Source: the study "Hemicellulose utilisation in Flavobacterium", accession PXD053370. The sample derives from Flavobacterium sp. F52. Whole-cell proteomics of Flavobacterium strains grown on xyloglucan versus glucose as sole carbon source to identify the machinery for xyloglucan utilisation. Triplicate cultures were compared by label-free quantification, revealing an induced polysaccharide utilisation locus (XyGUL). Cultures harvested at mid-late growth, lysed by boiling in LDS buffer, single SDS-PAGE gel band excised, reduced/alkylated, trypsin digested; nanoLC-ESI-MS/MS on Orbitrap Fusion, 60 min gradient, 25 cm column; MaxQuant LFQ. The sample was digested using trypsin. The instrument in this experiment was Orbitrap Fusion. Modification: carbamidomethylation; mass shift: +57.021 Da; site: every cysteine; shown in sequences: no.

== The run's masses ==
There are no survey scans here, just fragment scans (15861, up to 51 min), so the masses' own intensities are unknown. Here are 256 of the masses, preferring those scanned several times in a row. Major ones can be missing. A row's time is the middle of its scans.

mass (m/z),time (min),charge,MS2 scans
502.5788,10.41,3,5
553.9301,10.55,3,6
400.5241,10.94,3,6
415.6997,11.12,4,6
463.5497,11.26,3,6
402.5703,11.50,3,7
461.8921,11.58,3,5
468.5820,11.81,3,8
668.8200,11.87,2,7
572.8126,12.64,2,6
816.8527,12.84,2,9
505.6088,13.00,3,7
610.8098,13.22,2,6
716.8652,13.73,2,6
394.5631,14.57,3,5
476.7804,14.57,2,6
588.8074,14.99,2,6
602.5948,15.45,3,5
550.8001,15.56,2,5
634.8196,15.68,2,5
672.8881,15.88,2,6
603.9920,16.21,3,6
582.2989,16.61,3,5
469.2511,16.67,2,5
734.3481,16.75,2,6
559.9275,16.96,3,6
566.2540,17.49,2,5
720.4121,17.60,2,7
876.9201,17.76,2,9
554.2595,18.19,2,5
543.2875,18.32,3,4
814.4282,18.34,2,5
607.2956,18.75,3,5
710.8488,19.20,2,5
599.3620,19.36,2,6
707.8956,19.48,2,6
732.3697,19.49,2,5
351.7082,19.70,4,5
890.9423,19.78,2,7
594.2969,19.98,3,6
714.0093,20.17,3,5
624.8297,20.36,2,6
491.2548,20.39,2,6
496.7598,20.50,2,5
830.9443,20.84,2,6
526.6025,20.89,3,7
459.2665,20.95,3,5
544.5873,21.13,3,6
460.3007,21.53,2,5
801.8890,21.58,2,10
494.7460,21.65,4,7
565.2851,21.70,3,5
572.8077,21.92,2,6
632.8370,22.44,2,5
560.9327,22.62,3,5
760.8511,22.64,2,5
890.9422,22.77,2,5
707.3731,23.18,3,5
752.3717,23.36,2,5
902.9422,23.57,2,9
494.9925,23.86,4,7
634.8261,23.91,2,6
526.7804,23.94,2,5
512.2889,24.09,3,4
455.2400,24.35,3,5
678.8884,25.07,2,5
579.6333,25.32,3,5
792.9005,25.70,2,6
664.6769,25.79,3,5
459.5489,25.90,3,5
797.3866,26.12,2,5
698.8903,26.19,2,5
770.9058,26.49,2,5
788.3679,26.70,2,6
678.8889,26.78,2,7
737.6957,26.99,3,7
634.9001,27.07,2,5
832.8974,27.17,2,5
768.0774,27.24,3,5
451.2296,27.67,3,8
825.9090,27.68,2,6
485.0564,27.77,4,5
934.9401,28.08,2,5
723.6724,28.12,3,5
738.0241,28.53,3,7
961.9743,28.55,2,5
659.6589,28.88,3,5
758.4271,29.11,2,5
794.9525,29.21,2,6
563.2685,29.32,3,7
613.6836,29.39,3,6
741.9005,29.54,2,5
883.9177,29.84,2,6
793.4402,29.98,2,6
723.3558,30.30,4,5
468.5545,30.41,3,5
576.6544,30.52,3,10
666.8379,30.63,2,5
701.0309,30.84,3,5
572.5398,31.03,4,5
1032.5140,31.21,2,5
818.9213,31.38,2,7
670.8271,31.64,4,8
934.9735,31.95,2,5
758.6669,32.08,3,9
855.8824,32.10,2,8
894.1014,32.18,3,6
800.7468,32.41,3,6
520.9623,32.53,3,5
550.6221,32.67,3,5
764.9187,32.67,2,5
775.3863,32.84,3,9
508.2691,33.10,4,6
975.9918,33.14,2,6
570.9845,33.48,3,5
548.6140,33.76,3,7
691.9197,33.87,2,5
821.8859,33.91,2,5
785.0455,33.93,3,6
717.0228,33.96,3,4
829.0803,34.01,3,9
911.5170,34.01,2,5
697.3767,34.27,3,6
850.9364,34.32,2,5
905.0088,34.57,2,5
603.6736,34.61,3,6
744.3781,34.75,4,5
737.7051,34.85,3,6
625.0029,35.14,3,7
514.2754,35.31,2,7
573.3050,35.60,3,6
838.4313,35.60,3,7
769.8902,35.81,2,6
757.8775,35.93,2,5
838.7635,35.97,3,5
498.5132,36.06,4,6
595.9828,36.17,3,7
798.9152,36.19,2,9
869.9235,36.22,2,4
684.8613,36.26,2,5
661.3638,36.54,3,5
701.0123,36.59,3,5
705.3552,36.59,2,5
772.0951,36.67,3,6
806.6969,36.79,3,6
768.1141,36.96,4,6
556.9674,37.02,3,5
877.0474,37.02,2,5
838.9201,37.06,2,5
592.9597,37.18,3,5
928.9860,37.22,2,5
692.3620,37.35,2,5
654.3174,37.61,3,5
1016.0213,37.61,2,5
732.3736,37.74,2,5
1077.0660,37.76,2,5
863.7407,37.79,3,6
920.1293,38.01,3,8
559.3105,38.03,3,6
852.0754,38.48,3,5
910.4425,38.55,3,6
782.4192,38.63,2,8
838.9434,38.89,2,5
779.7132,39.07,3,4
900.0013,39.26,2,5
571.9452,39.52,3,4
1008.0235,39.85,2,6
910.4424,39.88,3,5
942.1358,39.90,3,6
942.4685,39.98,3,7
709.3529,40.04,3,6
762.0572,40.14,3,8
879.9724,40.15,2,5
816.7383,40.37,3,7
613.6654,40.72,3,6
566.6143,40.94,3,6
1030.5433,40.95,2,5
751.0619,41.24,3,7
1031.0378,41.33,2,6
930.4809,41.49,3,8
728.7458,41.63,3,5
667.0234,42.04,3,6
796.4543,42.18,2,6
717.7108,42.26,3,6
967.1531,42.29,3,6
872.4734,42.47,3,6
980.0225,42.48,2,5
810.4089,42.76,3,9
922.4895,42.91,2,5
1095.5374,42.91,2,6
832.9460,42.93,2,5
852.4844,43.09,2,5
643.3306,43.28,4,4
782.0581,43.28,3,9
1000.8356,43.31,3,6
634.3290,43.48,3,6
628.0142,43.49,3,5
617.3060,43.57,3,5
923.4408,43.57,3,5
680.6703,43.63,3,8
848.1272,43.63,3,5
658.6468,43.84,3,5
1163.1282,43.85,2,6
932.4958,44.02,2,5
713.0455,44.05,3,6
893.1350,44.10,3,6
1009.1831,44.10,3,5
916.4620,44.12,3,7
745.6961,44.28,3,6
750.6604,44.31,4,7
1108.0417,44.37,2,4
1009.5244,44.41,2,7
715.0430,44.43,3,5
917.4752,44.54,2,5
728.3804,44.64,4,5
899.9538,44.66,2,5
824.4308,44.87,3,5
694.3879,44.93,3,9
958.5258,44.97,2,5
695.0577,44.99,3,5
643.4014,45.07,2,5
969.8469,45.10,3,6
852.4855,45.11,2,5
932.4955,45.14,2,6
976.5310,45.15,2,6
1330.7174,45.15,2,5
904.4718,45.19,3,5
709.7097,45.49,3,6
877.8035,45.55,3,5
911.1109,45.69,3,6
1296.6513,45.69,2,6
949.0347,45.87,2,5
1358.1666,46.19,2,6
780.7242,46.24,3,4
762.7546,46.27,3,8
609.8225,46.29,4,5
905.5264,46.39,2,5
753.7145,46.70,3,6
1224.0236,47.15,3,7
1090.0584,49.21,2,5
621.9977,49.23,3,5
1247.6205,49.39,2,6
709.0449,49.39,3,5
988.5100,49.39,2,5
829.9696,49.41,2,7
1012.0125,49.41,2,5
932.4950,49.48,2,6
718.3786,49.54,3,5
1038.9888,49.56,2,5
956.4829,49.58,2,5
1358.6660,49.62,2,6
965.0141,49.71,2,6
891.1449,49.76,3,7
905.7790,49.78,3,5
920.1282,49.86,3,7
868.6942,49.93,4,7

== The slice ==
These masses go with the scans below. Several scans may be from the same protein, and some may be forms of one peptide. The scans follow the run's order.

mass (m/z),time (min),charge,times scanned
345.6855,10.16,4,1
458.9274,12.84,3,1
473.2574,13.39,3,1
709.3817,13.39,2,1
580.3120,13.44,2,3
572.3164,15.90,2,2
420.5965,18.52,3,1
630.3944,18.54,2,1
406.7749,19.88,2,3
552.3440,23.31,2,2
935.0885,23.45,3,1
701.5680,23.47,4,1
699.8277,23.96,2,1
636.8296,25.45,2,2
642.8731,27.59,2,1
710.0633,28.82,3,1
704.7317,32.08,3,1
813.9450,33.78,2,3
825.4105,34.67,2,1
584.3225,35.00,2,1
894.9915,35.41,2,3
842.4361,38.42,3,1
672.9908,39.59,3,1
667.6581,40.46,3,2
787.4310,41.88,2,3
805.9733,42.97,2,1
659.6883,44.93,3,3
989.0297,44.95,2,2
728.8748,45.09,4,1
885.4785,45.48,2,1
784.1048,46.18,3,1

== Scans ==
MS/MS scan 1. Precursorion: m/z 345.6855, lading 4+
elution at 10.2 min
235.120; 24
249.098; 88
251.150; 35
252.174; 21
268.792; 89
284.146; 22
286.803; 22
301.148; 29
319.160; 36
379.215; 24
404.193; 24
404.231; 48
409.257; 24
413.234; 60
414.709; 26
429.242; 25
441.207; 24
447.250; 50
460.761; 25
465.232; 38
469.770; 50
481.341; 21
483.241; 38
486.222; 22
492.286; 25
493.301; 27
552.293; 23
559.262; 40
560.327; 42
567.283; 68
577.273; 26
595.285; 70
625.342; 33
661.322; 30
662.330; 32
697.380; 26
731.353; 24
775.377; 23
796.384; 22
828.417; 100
Marked peaks:
* 828.417 = y8
* 414.709 = y8²⁺
* 483.241 = y9²⁺ +H
Hits: {"TIVTHPASTTHSK": "60%"}

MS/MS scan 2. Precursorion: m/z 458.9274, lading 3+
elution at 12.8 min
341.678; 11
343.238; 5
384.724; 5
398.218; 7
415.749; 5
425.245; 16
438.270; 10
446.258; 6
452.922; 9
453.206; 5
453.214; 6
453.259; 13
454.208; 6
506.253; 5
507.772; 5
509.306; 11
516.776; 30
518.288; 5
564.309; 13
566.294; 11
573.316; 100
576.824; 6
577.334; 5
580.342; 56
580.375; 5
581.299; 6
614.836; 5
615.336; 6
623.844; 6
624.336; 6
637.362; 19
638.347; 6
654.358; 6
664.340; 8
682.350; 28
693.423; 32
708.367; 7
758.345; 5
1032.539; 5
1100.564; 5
Marked peaks:
* 438.270 = y3 +YKK
* 509.306 = y4 +A
* 580.342 = y5 +A
* 693.423 = y6 +I
* 415.749 = y7²⁺ +H
* 1032.539 = y9 +DS
* 516.776 = y9²⁺
* 573.316 = y10²⁺ +I
* 637.362 = y11²⁺ +K
* 425.245 = y11³⁺
* 343.238 = b3 +TKI
* 682.350 = b6 +DSH
* 341.678 = b6²⁺
* 398.218 = b7²⁺ +I
* 1100.564 = b10 +AAY
* 614.836 = b11²⁺ +K
* 507.772 = y9-H2O²⁺
* 564.309 = y10-H2O²⁺
* 664.340 = b6-H2O
* 654.358 = a6
* 452.922 = parent-H2O³⁺
* 453.259 = parent-NH3³⁺
* 453.206 = internal IDSH
* 615.336 = b11²⁺ isotope
Hits: {"TKIDSHIAAYKK": "99%"}

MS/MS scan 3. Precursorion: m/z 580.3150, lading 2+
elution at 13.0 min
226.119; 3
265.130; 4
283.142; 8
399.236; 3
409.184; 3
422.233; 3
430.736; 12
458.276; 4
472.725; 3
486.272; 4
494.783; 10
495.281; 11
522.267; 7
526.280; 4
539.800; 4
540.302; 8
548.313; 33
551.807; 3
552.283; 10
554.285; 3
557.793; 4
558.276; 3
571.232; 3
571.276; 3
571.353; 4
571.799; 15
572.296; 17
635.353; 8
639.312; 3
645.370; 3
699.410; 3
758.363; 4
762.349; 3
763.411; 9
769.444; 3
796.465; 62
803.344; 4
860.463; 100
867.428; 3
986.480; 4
Marked peaks:
* 409.184 = y3 +M[Oxidation]SR
* 522.267 = y4 +I
* 635.353 = y5 +I
* 763.411 = y6 +Q
* 860.463 = y7 +P
* 430.736 = y7²⁺
* 494.783 = y8²⁺ +K
* 551.807 = y9²⁺ +N
* 571.353 = y5-CH4SO
* 699.410 = y6-CH4SO
* 796.465 = y7-CH4SO
* 486.272 = y8-NH3²⁺
* 283.142 = b3-NH3
* 548.313 = parent-CH4SO²⁺
* 571.799 = parent-NH3²⁺
* 226.119 = internal PQ
* 495.281 = y8²⁺ isotope
* 572.296 = parent-NH3²⁺ isotope
Hits: {"GNKPQIIM[Oxidation]SR": "99%"}

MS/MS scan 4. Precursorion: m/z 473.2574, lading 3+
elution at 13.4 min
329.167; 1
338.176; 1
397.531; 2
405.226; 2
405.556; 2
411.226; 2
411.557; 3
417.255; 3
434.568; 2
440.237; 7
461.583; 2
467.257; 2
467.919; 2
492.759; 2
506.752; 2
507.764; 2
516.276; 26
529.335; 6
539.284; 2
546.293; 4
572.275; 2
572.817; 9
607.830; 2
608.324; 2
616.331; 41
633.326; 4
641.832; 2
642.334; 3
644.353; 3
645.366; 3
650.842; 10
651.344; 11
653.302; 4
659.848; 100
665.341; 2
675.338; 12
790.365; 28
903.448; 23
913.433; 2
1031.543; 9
Marked peaks:
* 417.255 = y3 +NKR
* 546.293 = y4 +E
* 675.338 = y5 +E
* 338.176 = y5²⁺
* 790.365 = y6 +D
* 903.448 = y7 +I
* 1031.543 = y8 +K
* 516.276 = y8²⁺
* 572.817 = y9²⁺ +I
* 616.331 = y10²⁺ +S
* 411.226 = y10³⁺
* 659.848 = y11²⁺ +S
* 440.237 = y11³⁺
* 329.167 = y5-H2O²⁺
* 507.764 = y8-NH3²⁺
* 650.842 = y11-H2O²⁺
* 467.257 = parent-H2O³⁺
* 651.344 = y11-H2O²⁺ isotope
Hits: {"VSSIKIDEENKR": "99%"}

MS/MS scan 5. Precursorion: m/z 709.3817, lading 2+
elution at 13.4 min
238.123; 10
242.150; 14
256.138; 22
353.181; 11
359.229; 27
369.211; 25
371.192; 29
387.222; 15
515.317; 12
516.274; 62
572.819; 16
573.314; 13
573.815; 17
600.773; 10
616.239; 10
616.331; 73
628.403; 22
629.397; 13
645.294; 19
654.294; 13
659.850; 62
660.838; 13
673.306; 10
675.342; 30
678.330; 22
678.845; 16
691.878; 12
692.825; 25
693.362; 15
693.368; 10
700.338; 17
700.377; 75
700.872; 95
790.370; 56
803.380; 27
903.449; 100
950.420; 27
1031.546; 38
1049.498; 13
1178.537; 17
The same neutral mass as scan 4, in a different charge state and at about the same time. Shared peaks include scan 4's y5, y6, y7, y8, y8²⁺, y9²⁺, y10²⁺ and y11²⁺.
Marked peaks:
* 675.342 = y5
* 790.370 = y6 +D
* 903.449 = y7 +I
* 1031.546 = y8 +K
* 516.274 = y8²⁺
* 572.819 = y9²⁺ +I
* 616.331 = y10²⁺ +S
* 659.850 = y11²⁺ +S
* 387.222 = b4
* 515.317 = b5 +K
* 628.403 = b6 +I
* 369.211 = b4-H2O
* 359.229 = a4
* 700.377 = parent-H2O²⁺
* 700.872 = parent-NH3²⁺
Hits: {"VSSIKIDEENKR": "99%"}
Probably co-isolated: LQEVM[Oxidation]EQQEAAK (2+, m/z 710.34): b2 242.150, b3 371.192, y8 950.420, y9 1049.498, y10 1178.537

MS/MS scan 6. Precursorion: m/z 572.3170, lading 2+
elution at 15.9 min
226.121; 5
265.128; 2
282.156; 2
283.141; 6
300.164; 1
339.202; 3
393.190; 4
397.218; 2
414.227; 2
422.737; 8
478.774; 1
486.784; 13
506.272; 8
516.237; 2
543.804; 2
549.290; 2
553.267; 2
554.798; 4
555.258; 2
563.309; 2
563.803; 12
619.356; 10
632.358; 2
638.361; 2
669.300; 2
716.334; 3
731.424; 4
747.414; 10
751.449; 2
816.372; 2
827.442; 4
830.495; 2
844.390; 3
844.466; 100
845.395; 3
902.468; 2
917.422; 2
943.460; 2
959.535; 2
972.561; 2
Relative to scan 3, the neutral mass is about 16.00 Da lighter. Moved by the same mass: that scan's y3 to 393.190, y4 to 506.272, y5 to 619.356, y6 to 747.414, y7 to 844.466.
Marked peaks:
* 393.190 = y3 +MSR
* 506.272 = y4 +I
* 619.356 = y5 +I
* 747.414 = y6 +Q
* 844.466 = y7 +P
* 422.737 = y7²⁺
* 972.561 = y8 +K
* 486.784 = y8²⁺
* 543.804 = y9²⁺ +N
* 300.164 = b3 +GNK
* 397.218 = b4 +P
* 638.361 = b6 +QI
* 751.449 = b7 +I
* 827.442 = y7-NH3
* 414.227 = y7-NH3²⁺
* 282.156 = b3-H2O
* 283.141 = b3-NH3
* 563.309 = parent-H2O²⁺
* 563.803 = parent-NH3²⁺
* 339.202 = internal PQI
Hits: {"GNKPQIIMSR": "99%"}

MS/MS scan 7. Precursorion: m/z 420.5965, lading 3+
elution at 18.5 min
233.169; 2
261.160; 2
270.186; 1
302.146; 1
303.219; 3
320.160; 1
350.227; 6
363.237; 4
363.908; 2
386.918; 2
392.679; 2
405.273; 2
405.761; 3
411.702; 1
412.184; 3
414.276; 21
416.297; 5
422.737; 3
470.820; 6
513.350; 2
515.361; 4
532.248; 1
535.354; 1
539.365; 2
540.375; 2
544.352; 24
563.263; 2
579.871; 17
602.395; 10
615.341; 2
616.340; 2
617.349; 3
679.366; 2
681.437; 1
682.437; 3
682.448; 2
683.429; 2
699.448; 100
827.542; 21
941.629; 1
Marked peaks:
* 416.297 = y3 +IKR
* 515.361 = y4 +V
* 602.395 = y5 +S
* 699.448 = y6 +P
* 350.227 = y6²⁺
* 827.542 = y7 +K
* 414.276 = y7²⁺
* 470.820 = y8²⁺ +I
* 544.352 = y9²⁺ +F
* 363.237 = y9³⁺
* 579.871 = y10²⁺ +A
* 386.918 = y10³⁺
* 320.160 = b3 +TAF
* 681.437 = y6-H2O
* 405.273 = y7-H2O²⁺
* 405.761 = y7-NH3²⁺
* 535.354 = y9-H2O²⁺
* 302.146 = b3-H2O
* 261.160 = internal FI
Hits: {"TAFIKPSVIKR": "99%"}

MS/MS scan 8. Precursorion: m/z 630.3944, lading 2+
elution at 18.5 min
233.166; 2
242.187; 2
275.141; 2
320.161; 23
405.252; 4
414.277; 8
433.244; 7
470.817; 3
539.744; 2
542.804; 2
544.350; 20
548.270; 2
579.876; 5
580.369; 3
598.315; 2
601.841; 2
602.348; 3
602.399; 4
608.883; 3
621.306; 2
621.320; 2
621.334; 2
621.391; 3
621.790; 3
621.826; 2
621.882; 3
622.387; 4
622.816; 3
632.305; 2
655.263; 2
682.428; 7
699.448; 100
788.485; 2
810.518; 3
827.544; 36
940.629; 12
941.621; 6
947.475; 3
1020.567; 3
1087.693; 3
Same neutral mass as scan 7, in a different charge state and at about the same time. Shared peaks include that scan's b3, y5, y6, y7, y7²⁺, y8²⁺, y9²⁺ and y10²⁺.
Marked peaks:
* 602.399 = y5
* 699.448 = y6 +P
* 827.544 = y7 +K
* 414.277 = y7²⁺
* 940.629 = y8 +I
* 470.817 = y8²⁺
* 1087.693 = y9 +F
* 544.350 = y9²⁺
* 579.876 = y10²⁺ +A
* 320.161 = b3 +TAF
* 433.244 = b4 +I
* 682.428 = y6-NH3
* 810.518 = y7-NH3
* 405.252 = a4
* 621.391 = parent-H2O²⁺
* 621.882 = parent-NH3²⁺
* 242.187 = internal IK
* 622.387 = parent-NH3²⁺ isotope
Hits: {"TAFIKPSVIKR": "99%"}

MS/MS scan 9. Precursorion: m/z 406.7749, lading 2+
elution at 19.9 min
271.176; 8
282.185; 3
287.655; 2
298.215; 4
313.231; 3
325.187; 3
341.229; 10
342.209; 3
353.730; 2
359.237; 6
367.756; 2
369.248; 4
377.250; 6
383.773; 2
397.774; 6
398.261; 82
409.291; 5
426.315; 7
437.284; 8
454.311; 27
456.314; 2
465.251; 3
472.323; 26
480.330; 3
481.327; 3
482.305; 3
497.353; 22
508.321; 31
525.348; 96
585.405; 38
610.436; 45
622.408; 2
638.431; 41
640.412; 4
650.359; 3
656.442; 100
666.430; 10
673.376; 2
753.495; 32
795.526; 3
Marked peaks:
* 359.237 = y3 +ALR
* 472.323 = y4 +L
* 585.405 = y5 +I
* 656.442 = y6 +A
* 341.229 = b3 +RAI
* 454.311 = b4 +L
* 525.348 = b5 +A
* 638.431 = b6 +L
* 271.176 = y2-NH3
* 342.209 = y3-NH3
* 437.284 = b4-NH3
* 508.321 = b5-NH3
* 313.231 = a3
* 426.315 = a4
* 497.353 = a5
* 610.436 = a6
* 397.774 = parent-H2O²⁺
* 398.261 = parent-NH3²⁺
* 369.248 = internal AILA
Hits: {"RAILALR": "99%"}

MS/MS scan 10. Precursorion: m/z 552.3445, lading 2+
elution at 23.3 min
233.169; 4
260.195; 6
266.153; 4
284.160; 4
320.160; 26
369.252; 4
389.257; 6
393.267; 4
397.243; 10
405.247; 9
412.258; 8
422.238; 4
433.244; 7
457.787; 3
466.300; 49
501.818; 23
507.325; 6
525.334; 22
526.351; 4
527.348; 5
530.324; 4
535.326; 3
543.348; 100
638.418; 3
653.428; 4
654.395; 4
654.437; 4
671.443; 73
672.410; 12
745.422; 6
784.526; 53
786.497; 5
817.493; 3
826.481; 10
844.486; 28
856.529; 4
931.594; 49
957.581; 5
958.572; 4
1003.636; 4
Against scan 7, the neutral mass is about 156.09 Da lighter. Shared peaks include that scan's b3. Shifted by that mass, divided by the ion's charge: that scan's y3 to 260.195 (y2 here), y6 to 543.348 (y5 here), y7 to 671.443 (y6 here), y9²⁺ to 466.300 (y8²⁺ here), y10²⁺ to 501.818 (y9²⁺ here).
Marked peaks:
* 260.195 = y2 +IK
* 543.348 = y5 +PSV
* 671.443 = y6 +K
* 784.526 = y7 +I
* 931.594 = y8 +F
* 466.300 = y8²⁺
* 501.818 = y9²⁺ +A
* 320.160 = b3 +TAF
* 433.244 = b4 +I
* 745.422 = b7 +KPS
* 844.486 = b8 +V
* 957.581 = b9 +I
* 525.334 = y5-H2O
* 653.428 = y6-H2O
* 457.787 = y8-NH3²⁺
* 826.481 = b8-H2O
* 405.247 = a4
* 284.160 = internal PSV
* 397.243 = internal PSVI
Hits: {"TAFIKPSVIK": "99%"}

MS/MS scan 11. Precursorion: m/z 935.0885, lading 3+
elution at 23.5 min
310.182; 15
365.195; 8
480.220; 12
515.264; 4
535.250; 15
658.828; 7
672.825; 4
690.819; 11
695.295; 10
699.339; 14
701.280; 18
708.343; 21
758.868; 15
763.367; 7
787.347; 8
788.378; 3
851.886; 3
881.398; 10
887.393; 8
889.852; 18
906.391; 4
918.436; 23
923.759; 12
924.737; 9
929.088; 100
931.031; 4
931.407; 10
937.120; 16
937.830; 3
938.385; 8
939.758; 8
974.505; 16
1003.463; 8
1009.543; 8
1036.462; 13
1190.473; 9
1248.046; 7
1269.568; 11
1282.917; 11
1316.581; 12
Marked peaks:
* 310.182 = y2 +YK
* 1190.473 = y9
* 1269.568 = y21²⁺
* 365.195 = b3 +QHV
* 480.220 = b4 +D
* 881.398 = b7 +HYT
* 672.825 = b11²⁺
* 708.343 = b12²⁺ +A
* 758.868 = b13²⁺ +T
* 535.250 = y4-H2O
* 1003.463 = y17-H2O²⁺
* 699.339 = b12-H2O²⁺
* 929.088 = parent-H2O³⁺
* 515.264 = internal HYTL
Hits: {"QHVDHYTLVNHATPNCESFQDYK": "90%"}

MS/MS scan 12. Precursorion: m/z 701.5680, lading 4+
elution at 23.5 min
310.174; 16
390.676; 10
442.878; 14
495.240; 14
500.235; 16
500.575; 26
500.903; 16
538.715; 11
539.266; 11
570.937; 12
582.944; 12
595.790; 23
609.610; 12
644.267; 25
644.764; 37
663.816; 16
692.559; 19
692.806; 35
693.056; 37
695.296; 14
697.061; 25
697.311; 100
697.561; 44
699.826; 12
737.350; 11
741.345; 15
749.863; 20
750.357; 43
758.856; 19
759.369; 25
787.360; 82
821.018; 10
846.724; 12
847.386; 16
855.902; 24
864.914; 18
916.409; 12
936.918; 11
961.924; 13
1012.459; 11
Marked peaks:
* 310.174 = y2 +YK
* 787.360 = y6
* 916.409 = y7 +E
* 538.715 = y8²⁺ +C
* 644.267 = y10²⁺ +PN
* 961.924 = y16²⁺
* 1012.459 = y17²⁺ +T
* 846.724 = y21³⁺
* 390.676 = b6²⁺
* 758.856 = b13²⁺
* 595.790 = b10-NH3²⁺
* 663.816 = b11-H2O²⁺
* 699.826 = b12-NH3²⁺
* 749.863 = b13-H2O²⁺
* 750.357 = b13-NH3²⁺
* 855.902 = b15-NH3²⁺
* 697.061 = parent-H2O⁴⁺
* 697.311 = parent-NH3⁴⁺
* 644.764 = y10²⁺ isotope
* 697.561 = parent-NH3⁴⁺ isotope
Hits: {"QHVDHYTLVNHATPNCESFQDYK": "90%"}

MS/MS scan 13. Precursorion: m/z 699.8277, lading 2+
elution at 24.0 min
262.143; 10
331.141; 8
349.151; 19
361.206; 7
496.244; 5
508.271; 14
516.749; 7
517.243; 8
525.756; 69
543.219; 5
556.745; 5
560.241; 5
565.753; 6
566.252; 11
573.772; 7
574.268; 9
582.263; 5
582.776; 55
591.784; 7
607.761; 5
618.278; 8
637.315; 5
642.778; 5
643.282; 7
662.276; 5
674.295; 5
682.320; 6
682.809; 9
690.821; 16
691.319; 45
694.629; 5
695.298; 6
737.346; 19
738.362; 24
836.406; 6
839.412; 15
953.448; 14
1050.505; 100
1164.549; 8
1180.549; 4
Marked peaks:
* 262.143 = y2 +DK
* 361.206 = y3 +V
* 508.271 = y4 +F
* 637.315 = y5 +E
* 738.362 = y6 +T
* 839.412 = y7 +T
* 953.448 = y8 +N
* 1050.505 = y9 +P
* 525.756 = y9²⁺
* 1164.549 = y10 +N
* 582.776 = y10²⁺
* 349.151 = b3 +FSN
* 560.241 = b5 +PN
* 516.749 = y9-H2O²⁺
* 517.243 = y9-NH3²⁺
* 573.772 = y10-H2O²⁺
* 574.268 = y10-NH3²⁺
* 331.141 = b3-H2O
* 543.219 = b5-NH3
* 643.282 = b6-H2O
* 690.821 = parent-H2O²⁺
* 691.319 = parent-NH3²⁺
Hits: {"FSNPNTTEFVDK": "99%"}

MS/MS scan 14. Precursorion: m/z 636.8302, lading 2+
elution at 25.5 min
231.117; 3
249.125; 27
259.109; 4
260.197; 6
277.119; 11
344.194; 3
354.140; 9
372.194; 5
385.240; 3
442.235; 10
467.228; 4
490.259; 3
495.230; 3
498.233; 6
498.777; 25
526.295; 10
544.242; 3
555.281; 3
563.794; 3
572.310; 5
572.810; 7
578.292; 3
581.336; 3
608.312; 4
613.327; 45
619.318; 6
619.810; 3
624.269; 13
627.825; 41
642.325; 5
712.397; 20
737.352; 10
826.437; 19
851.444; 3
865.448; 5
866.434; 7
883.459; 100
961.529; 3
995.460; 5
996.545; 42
Marked peaks:
* 260.197 = y2 +LK
* 526.295 = y4 +HE
* 613.327 = y5 +S
* 712.397 = y6 +V
* 826.437 = y7 +N
* 883.459 = y8 +G
* 442.235 = y8²⁺
* 996.545 = y9 +L
* 498.777 = y9²⁺
* 572.310 = y10²⁺ +F
* 277.119 = b2 +EF
* 865.448 = y8-H2O
* 866.434 = y8-NH3
* 490.259 = y9-NH3²⁺
* 563.794 = y10-NH3²⁺
* 259.109 = b2-H2O
* 372.194 = b3-H2O
* 544.242 = b5-NH3
* 642.325 = b6-H2O
* 995.460 = b9-H2O
* 498.233 = b9-H2O²⁺
* 249.125 = a2
* 627.825 = parent-H2O²⁺
* 354.140 = internal SHE
* 572.810 = y10²⁺ isotope
Hits: {"EFLGNVSHELK": "99%"}

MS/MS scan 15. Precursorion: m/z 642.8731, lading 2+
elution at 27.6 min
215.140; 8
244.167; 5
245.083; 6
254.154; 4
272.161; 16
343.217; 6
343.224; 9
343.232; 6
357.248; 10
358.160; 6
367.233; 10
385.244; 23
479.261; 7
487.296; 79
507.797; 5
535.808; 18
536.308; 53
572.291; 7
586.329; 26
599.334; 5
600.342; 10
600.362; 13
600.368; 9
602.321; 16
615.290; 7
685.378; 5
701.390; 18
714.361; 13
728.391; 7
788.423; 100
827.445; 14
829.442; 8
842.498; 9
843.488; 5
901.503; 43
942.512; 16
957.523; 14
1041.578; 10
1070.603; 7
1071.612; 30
Marked peaks:
* 244.167 = y2 +PK
* 343.232 = y3 +V
* 600.368 = y5 +KE
* 842.498 = y7 +EI
* 957.523 = y8 +D
* 479.261 = y8²⁺
* 1070.603 = y9 +I
* 535.808 = y9²⁺
* 586.329 = y10²⁺ +T
* 215.140 = b2 +LT
* 572.291 = b5 +IDE
* 685.378 = b6 +I
* 942.512 = b8 +KE
* 1041.578 = b9 +V
* 358.160 = internal IDE
Hits: {"LTIDEIKEVPK": "99%"}
Probably co-isolated: TIGLISVDPSKR (2+, m/z 643.38): b3 272.161, b4 385.244, y4 487.296, y5 602.321, y6 701.390, y7 788.423, y8 901.503, y10 1071.612

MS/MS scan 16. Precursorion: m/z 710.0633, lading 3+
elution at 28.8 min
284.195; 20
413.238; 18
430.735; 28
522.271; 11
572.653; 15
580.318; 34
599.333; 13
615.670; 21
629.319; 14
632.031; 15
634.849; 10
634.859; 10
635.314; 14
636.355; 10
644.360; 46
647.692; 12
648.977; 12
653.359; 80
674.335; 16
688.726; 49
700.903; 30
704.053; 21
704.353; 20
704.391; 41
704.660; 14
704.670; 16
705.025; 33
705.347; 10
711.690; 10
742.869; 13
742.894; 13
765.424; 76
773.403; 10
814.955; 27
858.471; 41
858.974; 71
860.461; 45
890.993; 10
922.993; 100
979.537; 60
Relative to scan 3, this peptide measures about 968.55 Da heavier. Shared peaks include that scan's y4, y7 and y7²⁺.
Marked peaks:
* 522.271 = y4
* 860.461 = y7 +PQI
* 430.735 = y7²⁺
* 580.318 = y10²⁺ +GNK
* 644.360 = y11²⁺ +K
* 700.903 = y12²⁺ +L
* 765.424 = y13²⁺ +E
* 814.955 = y14²⁺ +V
* 858.471 = y15²⁺ +S
* 922.993 = y16²⁺ +E
* 979.537 = y17²⁺ +I
* 653.359 = y17³⁺
* 284.195 = b3 +GII
* 413.238 = b4 +E
* 599.333 = b6 +SV
* 634.859 = b12²⁺
* 890.993 = y16-CH4SO²⁺
* 688.726 = parent-CH4SO³⁺
* 704.053 = parent-H2O³⁺
* 704.391 = parent-NH3³⁺
* 858.974 = y15²⁺ isotope
Hits: {"GIIESVELKGNKPQIIM[Oxidation]SR": "99%"}

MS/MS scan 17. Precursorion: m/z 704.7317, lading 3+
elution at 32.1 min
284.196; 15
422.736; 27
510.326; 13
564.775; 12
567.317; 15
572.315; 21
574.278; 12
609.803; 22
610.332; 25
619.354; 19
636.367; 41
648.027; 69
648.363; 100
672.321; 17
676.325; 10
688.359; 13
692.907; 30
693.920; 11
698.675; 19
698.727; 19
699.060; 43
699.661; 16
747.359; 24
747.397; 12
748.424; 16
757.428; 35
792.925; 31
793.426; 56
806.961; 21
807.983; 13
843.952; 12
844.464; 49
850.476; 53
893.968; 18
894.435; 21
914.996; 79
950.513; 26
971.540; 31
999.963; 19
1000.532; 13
Against scan 16, the neutral mass is about 15.99 Da lighter. Shared peaks include scan 16's b3. Shifted by that mass, divided by the ion's charge: that scan's y7 to 844.464, y7²⁺ to 422.736, y10²⁺ to 572.315, y11²⁺ to 636.367, y12²⁺ to 692.907.
Marked peaks:
* 619.354 = y5
* 844.464 = y7 +PQ
* 422.736 = y7²⁺
* 572.315 = y10²⁺ +GNK
* 636.367 = y11²⁺ +K
* 692.907 = y12²⁺ +L
* 757.428 = y13²⁺ +E
* 806.961 = y14²⁺ +V
* 850.476 = y15²⁺ +S
* 914.996 = y16²⁺ +E
* 610.332 = y16³⁺
* 971.540 = y17²⁺ +I
* 648.027 = y17³⁺
* 284.196 = b3 +GII
* 748.424 = y13-H2O²⁺
* 698.727 = parent-H2O³⁺
* 699.060 = parent-NH3³⁺
* 648.363 = y17³⁺ isotope
Hits: {"GIIESVELKGNKPQIIMSR": "99%"}

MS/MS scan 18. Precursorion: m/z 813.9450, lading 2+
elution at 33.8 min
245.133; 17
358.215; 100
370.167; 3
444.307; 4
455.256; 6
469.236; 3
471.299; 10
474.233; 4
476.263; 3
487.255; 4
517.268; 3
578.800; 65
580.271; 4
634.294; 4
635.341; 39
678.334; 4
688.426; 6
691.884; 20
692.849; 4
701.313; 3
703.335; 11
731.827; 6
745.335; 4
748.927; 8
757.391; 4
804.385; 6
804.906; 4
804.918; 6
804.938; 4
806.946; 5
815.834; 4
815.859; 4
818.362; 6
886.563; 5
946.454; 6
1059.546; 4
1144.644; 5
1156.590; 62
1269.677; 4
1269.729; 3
Marked peaks:
* 517.268 = y4
* 703.335 = y6 +GE
* 818.362 = y7 +D
* 946.454 = y8 +K
* 1059.546 = y9 +I
* 1156.590 = y10 +P
* 578.800 = y10²⁺
* 1269.677 = y11 +I
* 635.341 = y11²⁺
* 691.884 = y12²⁺ +I
* 245.133 = b2 +ML
* 358.215 = b3 +I
* 471.299 = b4 +I
* 804.938 = parent-H2O²⁺
Hits: {"MLIIPIKDGENIDR": "99%"}

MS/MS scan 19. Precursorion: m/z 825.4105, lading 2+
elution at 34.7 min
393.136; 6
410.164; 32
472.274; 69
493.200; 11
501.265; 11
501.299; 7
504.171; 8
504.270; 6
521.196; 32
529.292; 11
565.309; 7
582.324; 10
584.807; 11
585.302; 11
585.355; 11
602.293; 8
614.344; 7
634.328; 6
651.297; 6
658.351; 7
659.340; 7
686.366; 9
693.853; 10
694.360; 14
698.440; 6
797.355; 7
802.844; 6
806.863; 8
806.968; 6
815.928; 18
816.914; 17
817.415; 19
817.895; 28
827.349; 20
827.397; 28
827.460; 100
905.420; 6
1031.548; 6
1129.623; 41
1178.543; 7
Marked peaks:
* 472.274 = y4
* 585.355 = y5 +L
* 698.440 = y6 +I
* 1129.623 = y10
* 565.309 = y10²⁺
* 686.366 = y12²⁺ +NQ
* 393.136 = b3 +YDN
* 521.196 = b4 +Q
* 1178.543 = b10
* 504.171 = b4-NH3
* 493.200 = a4
* 658.351 = internal PYGNIL
Hits: {"YDNQPYGNILPEVK": "90%"}

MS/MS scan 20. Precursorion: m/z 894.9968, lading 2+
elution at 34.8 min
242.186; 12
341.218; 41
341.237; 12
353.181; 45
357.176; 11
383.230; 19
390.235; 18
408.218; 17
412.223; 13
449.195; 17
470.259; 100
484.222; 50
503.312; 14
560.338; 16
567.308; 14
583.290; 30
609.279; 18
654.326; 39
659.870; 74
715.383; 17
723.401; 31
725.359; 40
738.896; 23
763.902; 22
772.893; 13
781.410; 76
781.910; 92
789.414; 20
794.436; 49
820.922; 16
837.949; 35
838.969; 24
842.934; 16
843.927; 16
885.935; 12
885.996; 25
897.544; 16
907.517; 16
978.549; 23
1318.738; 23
Marked peaks: -
Hits: none found

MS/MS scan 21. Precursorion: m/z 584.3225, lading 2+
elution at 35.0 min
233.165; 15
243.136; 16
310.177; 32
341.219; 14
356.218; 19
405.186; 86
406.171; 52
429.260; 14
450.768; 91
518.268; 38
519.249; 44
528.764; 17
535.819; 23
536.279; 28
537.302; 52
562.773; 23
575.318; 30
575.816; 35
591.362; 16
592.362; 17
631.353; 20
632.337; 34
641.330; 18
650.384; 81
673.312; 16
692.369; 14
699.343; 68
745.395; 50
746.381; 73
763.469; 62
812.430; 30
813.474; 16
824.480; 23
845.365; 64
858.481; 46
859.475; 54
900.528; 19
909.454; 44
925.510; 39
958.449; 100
Marked peaks:
* 536.279 = y4
* 699.343 = y5 +Y
* 812.430 = y6 +I
* 925.510 = y7 +L
* 243.136 = b2 +IE
* 356.218 = b3 +L
* 518.268 = y4-H2O
* 519.249 = y4-NH3
* 575.318 = parent-H2O²⁺
* 575.816 = parent-NH3²⁺
* 406.171 = internal YNQ
Hits: {"IELIYNQFK": "98%"}

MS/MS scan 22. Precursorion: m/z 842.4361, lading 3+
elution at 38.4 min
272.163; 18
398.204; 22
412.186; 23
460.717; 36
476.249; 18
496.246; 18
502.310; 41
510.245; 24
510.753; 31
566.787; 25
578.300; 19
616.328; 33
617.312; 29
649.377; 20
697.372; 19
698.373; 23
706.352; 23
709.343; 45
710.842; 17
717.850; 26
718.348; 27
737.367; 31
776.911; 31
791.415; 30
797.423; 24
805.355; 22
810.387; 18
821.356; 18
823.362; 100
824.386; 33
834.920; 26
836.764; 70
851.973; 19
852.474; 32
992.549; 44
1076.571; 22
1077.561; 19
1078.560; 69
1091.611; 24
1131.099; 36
Marked peaks:
* 502.310 = y4
* 649.377 = y5 +F
* 992.549 = y8 +TEI
* 1091.611 = y9 +V
* 697.372 = y12²⁺ +TNS
* 851.973 = y15²⁺ +PVL
* 823.362 = b7
* 412.186 = b7²⁺
* 460.717 = b8²⁺ +P
* 510.245 = b9²⁺ +V
* 566.787 = b10²⁺ +L
* 617.312 = b11²⁺ +T
* 717.850 = b13²⁺ +NS
* 1078.560 = y19-NH3²⁺
* 805.355 = b7-H2O
* 709.343 = b13-NH3²⁺
* 836.764 = parent-NH3³⁺
* 718.348 = b13²⁺ isotope
* 852.474 = y15²⁺ isotope
Hits: {"HQSLNENPVLTNSVTEIFAQKR": "90%"}

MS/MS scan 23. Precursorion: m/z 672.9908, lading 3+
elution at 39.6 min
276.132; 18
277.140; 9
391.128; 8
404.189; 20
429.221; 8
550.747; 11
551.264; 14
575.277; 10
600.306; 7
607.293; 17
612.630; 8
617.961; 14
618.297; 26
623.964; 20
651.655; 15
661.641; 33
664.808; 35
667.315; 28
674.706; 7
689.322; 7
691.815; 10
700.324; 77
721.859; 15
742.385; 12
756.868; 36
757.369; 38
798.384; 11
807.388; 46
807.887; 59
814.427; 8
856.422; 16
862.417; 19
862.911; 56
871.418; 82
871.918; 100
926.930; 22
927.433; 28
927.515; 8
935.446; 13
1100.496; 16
Marked peaks:
* 551.264 = y9²⁺
* 721.859 = y12²⁺ +LID
* 757.369 = y13²⁺ +A
* 391.128 = b3 +M[Oxidation]EN
* 862.417 = y15-NH3²⁺
* 926.930 = b16-H2O²⁺
* 927.433 = b16-NH3²⁺
* 651.655 = parent-CH4SO³⁺
* 667.315 = parent-NH3³⁺
Hits: {"M[Oxidation]ENLALIDSFSEFKDNK": "90%"}

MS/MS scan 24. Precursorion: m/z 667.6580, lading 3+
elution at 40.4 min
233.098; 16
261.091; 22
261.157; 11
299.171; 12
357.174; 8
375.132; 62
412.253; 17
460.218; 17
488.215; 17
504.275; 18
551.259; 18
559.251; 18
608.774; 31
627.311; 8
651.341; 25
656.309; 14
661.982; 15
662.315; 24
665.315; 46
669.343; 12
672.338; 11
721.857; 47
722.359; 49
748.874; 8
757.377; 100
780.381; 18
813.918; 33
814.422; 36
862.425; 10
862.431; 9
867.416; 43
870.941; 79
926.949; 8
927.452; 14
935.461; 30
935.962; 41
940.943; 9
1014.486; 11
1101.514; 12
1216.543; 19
Relative to scan 23, the neutral mass is about 16.00 Da lighter. The peaks in common include that scan's y9²⁺, y12²⁺ and y13²⁺. Moved by the same mass: that scan's b3 to 375.132.
Marked peaks:
* 261.157 = y2 +NK
* 504.275 = y4 +KD
* 651.341 = y5 +F
* 780.381 = y6 +E
* 867.416 = y7 +S
* 1014.486 = y8 +F
* 1101.514 = y9 +S
* 551.259 = y9²⁺
* 1216.543 = y10 +D
* 608.774 = y10²⁺
* 665.315 = y11²⁺ +I
* 721.857 = y12²⁺ +L
* 757.377 = y13²⁺ +A
* 813.918 = y14²⁺ +L
* 870.941 = y15²⁺ +N
* 935.461 = y16²⁺ +E
* 261.091 = b2 +ME
* 375.132 = b3 +N
* 488.215 = b4 +L
* 559.251 = b5 +A
* 672.338 = b6 +L
* 656.309 = y11-H2O²⁺
* 862.431 = y15-NH3²⁺
* 926.949 = y16-NH3²⁺
* 460.218 = a4
* 661.982 = parent-NH3³⁺
* 299.171 = internal NLA
* 357.174 = internal ENL
* 412.253 = internal NLAL
* 662.315 = parent-NH3³⁺ isotope
* 722.359 = y12²⁺ isotope
* 814.422 = y14²⁺ isotope
* 927.452 = y16-NH3²⁺ isotope
* 935.962 = y16²⁺ isotope
Hits: {"MENLALIDSFSEFKDNK": "99%"}

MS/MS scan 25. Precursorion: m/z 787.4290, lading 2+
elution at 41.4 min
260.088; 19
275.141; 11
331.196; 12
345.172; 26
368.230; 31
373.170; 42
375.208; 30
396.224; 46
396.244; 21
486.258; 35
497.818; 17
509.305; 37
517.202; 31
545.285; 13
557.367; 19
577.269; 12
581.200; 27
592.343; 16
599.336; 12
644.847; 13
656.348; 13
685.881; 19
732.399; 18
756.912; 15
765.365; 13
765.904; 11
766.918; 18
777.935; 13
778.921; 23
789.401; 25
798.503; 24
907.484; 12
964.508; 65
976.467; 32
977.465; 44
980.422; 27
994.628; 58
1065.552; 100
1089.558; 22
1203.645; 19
Marked peaks:
* 907.484 = y7
* 964.508 = y8 +G
* 1065.552 = y9 +T
* 396.224 = b4
* 509.305 = b5 +L
* 644.847 = y11-H2O²⁺
* 592.343 = b6-H2O
* 368.230 = a4
* 778.921 = parent-NH3²⁺
Hits: {"[Delta:H(2)C(2)]-LAGQLTGYELDVIR": "35%"}

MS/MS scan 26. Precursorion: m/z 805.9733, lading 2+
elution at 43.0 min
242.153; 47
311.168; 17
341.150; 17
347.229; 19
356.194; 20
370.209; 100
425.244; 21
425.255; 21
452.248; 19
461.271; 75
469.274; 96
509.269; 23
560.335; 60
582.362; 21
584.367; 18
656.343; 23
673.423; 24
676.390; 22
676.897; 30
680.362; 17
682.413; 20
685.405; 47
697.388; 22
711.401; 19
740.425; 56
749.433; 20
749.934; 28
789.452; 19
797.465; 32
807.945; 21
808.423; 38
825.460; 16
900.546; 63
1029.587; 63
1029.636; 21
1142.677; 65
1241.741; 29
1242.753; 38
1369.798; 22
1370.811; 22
Marked peaks:
* 347.229 = y3 +SIK
* 461.271 = y4 +N
* 560.335 = y5 +V
* 673.423 = y6 +I
* 900.546 = y8 +NL
* 1029.587 = y9 +E
* 1142.677 = y10 +L
* 1241.741 = y11 +V
* 1369.798 = y12 +Q
* 685.405 = y12²⁺
* 749.433 = y13²⁺ +Q
* 242.153 = b2 +IQ
* 370.209 = b3 +Q
* 469.274 = b4 +V
* 582.362 = b5 +L
* 711.401 = b6 +E
* 676.390 = y12-H2O²⁺
* 676.897 = y12-NH3²⁺
* 740.425 = y13-H2O²⁺
* 452.248 = b4-NH3
* 808.423 = b7-NH3
* 797.465 = parent-NH3²⁺
* 356.194 = internal QQV
* 749.934 = y13²⁺ isotope
* 1242.753 = y11 isotope
* 1370.811 = y12 isotope
Hits: {"IQQVLENLIVNSIK": "99%"}

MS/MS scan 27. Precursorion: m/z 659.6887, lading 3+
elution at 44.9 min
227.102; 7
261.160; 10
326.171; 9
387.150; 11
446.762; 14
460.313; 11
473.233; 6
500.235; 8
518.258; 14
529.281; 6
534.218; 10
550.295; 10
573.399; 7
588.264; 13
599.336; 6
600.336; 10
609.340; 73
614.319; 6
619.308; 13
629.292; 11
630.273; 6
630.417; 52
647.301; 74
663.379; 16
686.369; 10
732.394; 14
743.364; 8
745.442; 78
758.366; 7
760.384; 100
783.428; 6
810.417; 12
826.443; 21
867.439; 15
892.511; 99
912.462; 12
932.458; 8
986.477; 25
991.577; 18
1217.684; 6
Marked peaks:
* 460.313 = y4
* 573.399 = y5 +L
* 630.417 = y6 +G
* 745.442 = y7 +D
* 892.511 = y8 +F
* 446.762 = y8²⁺
* 991.577 = y9 +V
* 1217.684 = y11 +PE
* 609.340 = y11²⁺
* 261.160 = b2 +LF
* 518.258 = b4 +EQ
* 647.301 = b5 +E
* 760.384 = b6 +I
* 986.477 = b8 +PE
* 600.336 = y11-H2O²⁺
* 629.292 = b5-H2O
* 630.273 = b5-NH3
* 743.364 = b6-NH3
* 619.308 = a5
* 732.394 = a6
* 227.102 = internal PE
* 326.171 = internal PEV
* 387.150 = internal EQE
* 500.235 = internal EQEI
* 534.218 = internal FEQE
* 588.264 = internal PEVFD
Hits: {"LFEQEIPEVFDGLITVK": "70%", "LFEQEIPEVFDGLISIK": "20%"}

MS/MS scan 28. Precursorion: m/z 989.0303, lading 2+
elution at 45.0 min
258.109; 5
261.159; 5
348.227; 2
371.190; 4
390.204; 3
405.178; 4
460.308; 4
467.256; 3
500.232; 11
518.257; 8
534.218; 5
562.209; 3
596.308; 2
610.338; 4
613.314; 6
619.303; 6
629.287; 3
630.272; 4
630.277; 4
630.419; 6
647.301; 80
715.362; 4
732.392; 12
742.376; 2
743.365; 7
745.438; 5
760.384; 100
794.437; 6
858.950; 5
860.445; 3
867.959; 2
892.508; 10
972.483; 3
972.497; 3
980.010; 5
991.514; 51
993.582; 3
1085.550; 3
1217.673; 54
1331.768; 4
Marked peaks:
* 460.308 = y4
* 630.419 = y6 +GL
* 745.438 = y7 +D
* 892.508 = y8 +F
* 1217.673 = y11 +PEV
* 794.437 = y14²⁺ +QEI
* 858.950 = y15²⁺ +E
* 261.159 = b2 +LF
* 390.204 = b3 +E
* 518.257 = b4 +Q
* 647.301 = b5 +E
* 760.384 = b6 +I
* 1085.550 = b9 +PEV
* 629.287 = b5-H2O
* 630.277 = b5-NH3
* 742.376 = b6-H2O
* 743.365 = b6-NH3
* 619.303 = a5
* 732.392 = a6
* 980.010 = parent-H2O²⁺
* 258.109 = internal EQ
* 371.190 = internal QEI
* 405.178 = internal FEQ
* 500.232 = internal EQEI
* 534.218 = internal FEQE
Hits: {"LFEQEIPEVFDGLITVK": "70%", "LFEQEIPEVFDGLISIK": "20%"}

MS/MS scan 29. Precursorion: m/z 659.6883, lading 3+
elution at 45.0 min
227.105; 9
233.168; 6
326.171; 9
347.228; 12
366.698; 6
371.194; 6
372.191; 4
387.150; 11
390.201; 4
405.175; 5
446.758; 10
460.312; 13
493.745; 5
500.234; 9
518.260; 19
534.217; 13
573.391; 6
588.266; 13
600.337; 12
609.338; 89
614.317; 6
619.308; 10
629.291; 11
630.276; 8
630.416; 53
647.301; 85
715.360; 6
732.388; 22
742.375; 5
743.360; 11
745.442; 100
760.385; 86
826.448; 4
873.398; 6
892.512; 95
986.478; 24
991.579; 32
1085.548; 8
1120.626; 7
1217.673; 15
Marked peaks:
* 347.228 = y3 +TVK
* 460.312 = y4 +I
* 573.391 = y5 +L
* 630.416 = y6 +G
* 745.442 = y7 +D
* 892.512 = y8 +F
* 446.758 = y8²⁺
* 991.579 = y9 +V
* 1120.626 = y10 +E
* 1217.673 = y11 +P
* 609.338 = y11²⁺
* 390.201 = b3 +LFE
* 518.260 = b4 +Q
* 647.301 = b5 +E
* 760.385 = b6 +I
* 986.478 = b8 +PE
* 1085.548 = b9 +V
* 600.337 = y11-H2O²⁺
* 372.191 = b3-H2O
* 629.291 = b5-H2O
* 630.276 = b5-NH3
* 742.375 = b6-H2O
* 743.360 = b6-NH3
* 619.308 = a5
* 732.388 = a6
* 326.171 = internal PEV
* 371.194 = internal QEI
* 387.150 = internal EQE
* 405.175 = internal FEQ
* 500.234 = internal EQEI
* 534.217 = internal FEQE
* 588.266 = internal PEVFD
Hits: {"LFEQEIPEVFDGLITVK": "75%", "LFEQEIPEVFDGLISIK": "25%"}

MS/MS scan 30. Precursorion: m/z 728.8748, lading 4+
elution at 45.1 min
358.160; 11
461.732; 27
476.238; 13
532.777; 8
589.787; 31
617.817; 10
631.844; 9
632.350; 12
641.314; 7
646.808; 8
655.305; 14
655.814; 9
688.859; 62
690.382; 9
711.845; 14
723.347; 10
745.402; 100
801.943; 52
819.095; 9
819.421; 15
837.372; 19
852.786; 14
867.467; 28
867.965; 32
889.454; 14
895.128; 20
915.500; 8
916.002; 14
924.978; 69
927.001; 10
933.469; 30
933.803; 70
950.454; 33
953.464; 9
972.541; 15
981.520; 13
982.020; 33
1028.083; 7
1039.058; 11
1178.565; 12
Marked peaks:
* 688.859 = y12²⁺
* 745.402 = y13²⁺ +I
* 801.943 = y14²⁺ +L
* 867.467 = y15²⁺ +M
* 924.978 = y16²⁺ +D
* 981.520 = y17²⁺ +L
* 819.095 = y21³⁺
* 895.128 = y23³⁺ +EV
* 358.160 = b3 +LDE
* 837.372 = b7
* 950.454 = b8 +I
* 1178.565 = b10 +LD
* 589.787 = b10²⁺
* 655.305 = b11²⁺ +M
* 711.845 = b12²⁺ +L
* 867.965 = y15²⁺ isotope
* 982.020 = y17²⁺ isotope
Hits: {"LDEVDHQILDMLIDNTRVPFTDIAK via the M+1 peak": "90%"}

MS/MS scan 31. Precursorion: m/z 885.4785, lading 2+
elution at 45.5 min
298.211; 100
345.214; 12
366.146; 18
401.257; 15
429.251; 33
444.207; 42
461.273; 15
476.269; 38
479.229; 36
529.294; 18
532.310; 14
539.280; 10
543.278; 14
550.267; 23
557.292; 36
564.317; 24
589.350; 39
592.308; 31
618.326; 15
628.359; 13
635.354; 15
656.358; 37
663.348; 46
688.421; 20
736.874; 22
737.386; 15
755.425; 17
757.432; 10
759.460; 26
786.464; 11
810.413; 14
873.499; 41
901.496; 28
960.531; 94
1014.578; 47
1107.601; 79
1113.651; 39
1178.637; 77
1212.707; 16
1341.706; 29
Marked peaks:
* 476.269 = y4
* 589.350 = y5 +I
* 688.421 = y6 +V
* 759.460 = y7 +A
* 873.499 = y8 +N
* 960.531 = y9 +S
* 1107.601 = y10 +F
* 1178.637 = y11 +A
* 1341.706 = y12 +Y
* 736.874 = y13²⁺ +M
* 298.211 = b3 +ALL
* 429.251 = b4 +M
* 592.308 = b5 +Y
* 663.348 = b6 +A
* 810.413 = b7 +F
* 401.257 = a4
* 564.317 = a5
* 635.354 = a6
* 366.146 = internal MYA
* 479.229 = internal LMYA
Hits: {"ALLMYAFSNAVIESIK": "99%"}
Probably co-isolated: SGAIDIVVIDSVAALTPK (2+, m/z 885.00): y3 345.214, b5 444.207, b6 557.292, b7 656.358, b8 755.425, y8 786.464, y9 901.496, y10 1014.578, y11 1113.651, y12 1212.707

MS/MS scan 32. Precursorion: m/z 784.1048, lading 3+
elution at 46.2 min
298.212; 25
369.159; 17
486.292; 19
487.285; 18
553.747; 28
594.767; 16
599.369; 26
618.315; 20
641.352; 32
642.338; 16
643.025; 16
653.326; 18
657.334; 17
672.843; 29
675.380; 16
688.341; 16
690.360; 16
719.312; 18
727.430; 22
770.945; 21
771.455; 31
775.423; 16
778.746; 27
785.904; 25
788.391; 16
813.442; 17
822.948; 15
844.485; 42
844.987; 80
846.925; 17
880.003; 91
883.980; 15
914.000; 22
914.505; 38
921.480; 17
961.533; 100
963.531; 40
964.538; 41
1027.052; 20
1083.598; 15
Marked peaks:
* 486.292 = y4
* 599.369 = y5 +I
* 727.430 = y13²⁺
* 770.945 = y14²⁺ +S
* 844.485 = y15²⁺ +F
* 880.003 = y16²⁺ +A
* 961.533 = y17²⁺ +Y
* 1027.052 = y18²⁺ +M
* 1083.598 = y19²⁺ +L
* 298.212 = b3 +ALL
* 844.987 = y15²⁺ isotope
Hits: {"ALLMYAFSNAVIESIKIPELK": "90%"}

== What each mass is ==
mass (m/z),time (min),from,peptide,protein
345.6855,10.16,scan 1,TIVTHPASTTHSK (uncertain),"metZ, if the peptide is right"
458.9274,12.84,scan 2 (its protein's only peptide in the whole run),TKIDSHIAAYKK,engB (rests on one peptide)
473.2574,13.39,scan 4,VSSIKIDEENKR,nusA
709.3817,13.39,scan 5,VSSIKIDEENKR,nusA
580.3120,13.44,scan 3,GNKPQIIM[Oxidation]SR,nusA
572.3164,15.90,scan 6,GNKPQIIMSR,nusA
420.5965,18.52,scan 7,TAFIKPSVIKR,rpsU
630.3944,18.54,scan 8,TAFIKPSVIKR,rpsU
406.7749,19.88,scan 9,RAILALR,nusA
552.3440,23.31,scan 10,TAFIKPSVIK,rpsU
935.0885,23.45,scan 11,QHVDHYTLVNHATPNCESFQDYK,sufD
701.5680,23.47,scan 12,QHVDHYTLVNHATPNCESFQDYK,sufD
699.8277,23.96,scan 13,FSNPNTTEFVDK,a variant or close relative of metZ
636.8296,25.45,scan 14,EFLGNVSHELK,histidine kinase (A0AAC9D1N9)
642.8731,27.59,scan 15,LTIDEIKEVPK,BatE-like protein (A0A444W0I7)
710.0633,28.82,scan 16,GIIESVELKGNKPQIIM[Oxidation]SR,nusA
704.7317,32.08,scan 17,GIIESVELKGNKPQIIMSR,nusA
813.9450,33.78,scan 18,MLIIPIKDGENIDR,rpsU
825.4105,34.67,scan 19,YDNQPYGNILPEVK,-
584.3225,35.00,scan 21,IELIYNQFK,-
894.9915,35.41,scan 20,unassigned,-
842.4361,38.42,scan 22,HQSLNENPVLTNSVTEIFAQKR,sufD
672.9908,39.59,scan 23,M[Oxidation]ENLALIDSFSEFKDNK,nusA
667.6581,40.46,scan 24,MENLALIDSFSEFKDNK,nusA
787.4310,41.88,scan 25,[Delta:H(2)C(2)]-LAGQLTGYELDVIR (only a guess),"nusA, if the peptide is right"
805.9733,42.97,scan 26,IQQVLENLIVNSIK,histidine kinase (A0AAC9D1N9)
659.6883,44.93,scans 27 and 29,LFEQEIPEVFDGLITVK (uncertain),"nusA, if the peptide is right"
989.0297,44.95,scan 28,LFEQEIPEVFDGLITVK (uncertain),"nusA, if the peptide is right"
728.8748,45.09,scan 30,LDEVDHQILDMLIDNTRVPFTDIAK via the M+1 peak,AsnC family transcriptional regulator (A0A1G5FPL7)
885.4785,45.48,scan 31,ALLMYAFSNAVIESIK,sufD
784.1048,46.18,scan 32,ALLMYAFSNAVIESIKIPELK,sufD

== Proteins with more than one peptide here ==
- Scans 3, 4, 5, 6, 9, 16, 17, 23 and 24: 5 peptides of Transcription termination/antitermination protein NusA (nusA, A0AAC9GH58, Flavobacterium anhuiense). These scans cover residues 1-17, 108-114, 184-202 and 296-307 of its 417 residues. Scans 25, 27, 28 and 29 may belong here too.
- Scans 7, 8, 10 and 18: 3 peptides of Small ribosomal subunit protein bS21 (rpsU, A0A444W0Y1, Flavobacterium anhuiense). These scans cover residues 1-14 and 36-46 of its 64 residues.
- Scans 11, 12, 22, 31 and 32: 4 peptides of Fe-S cluster assembly protein SufD (sufD, A0AAC9GIT5, Flavobacterium anhuiense). These scans cover residues 201-222, 292-314 and 399-419 of its 438 residues.
- Scans 14 and 26: 2 peptides of histidine kinase (phoR_2, A0AAC9D1N9, Flavobacterium anhuiense). These scans cover residues 127-137 and 243-256 of its 361 residues.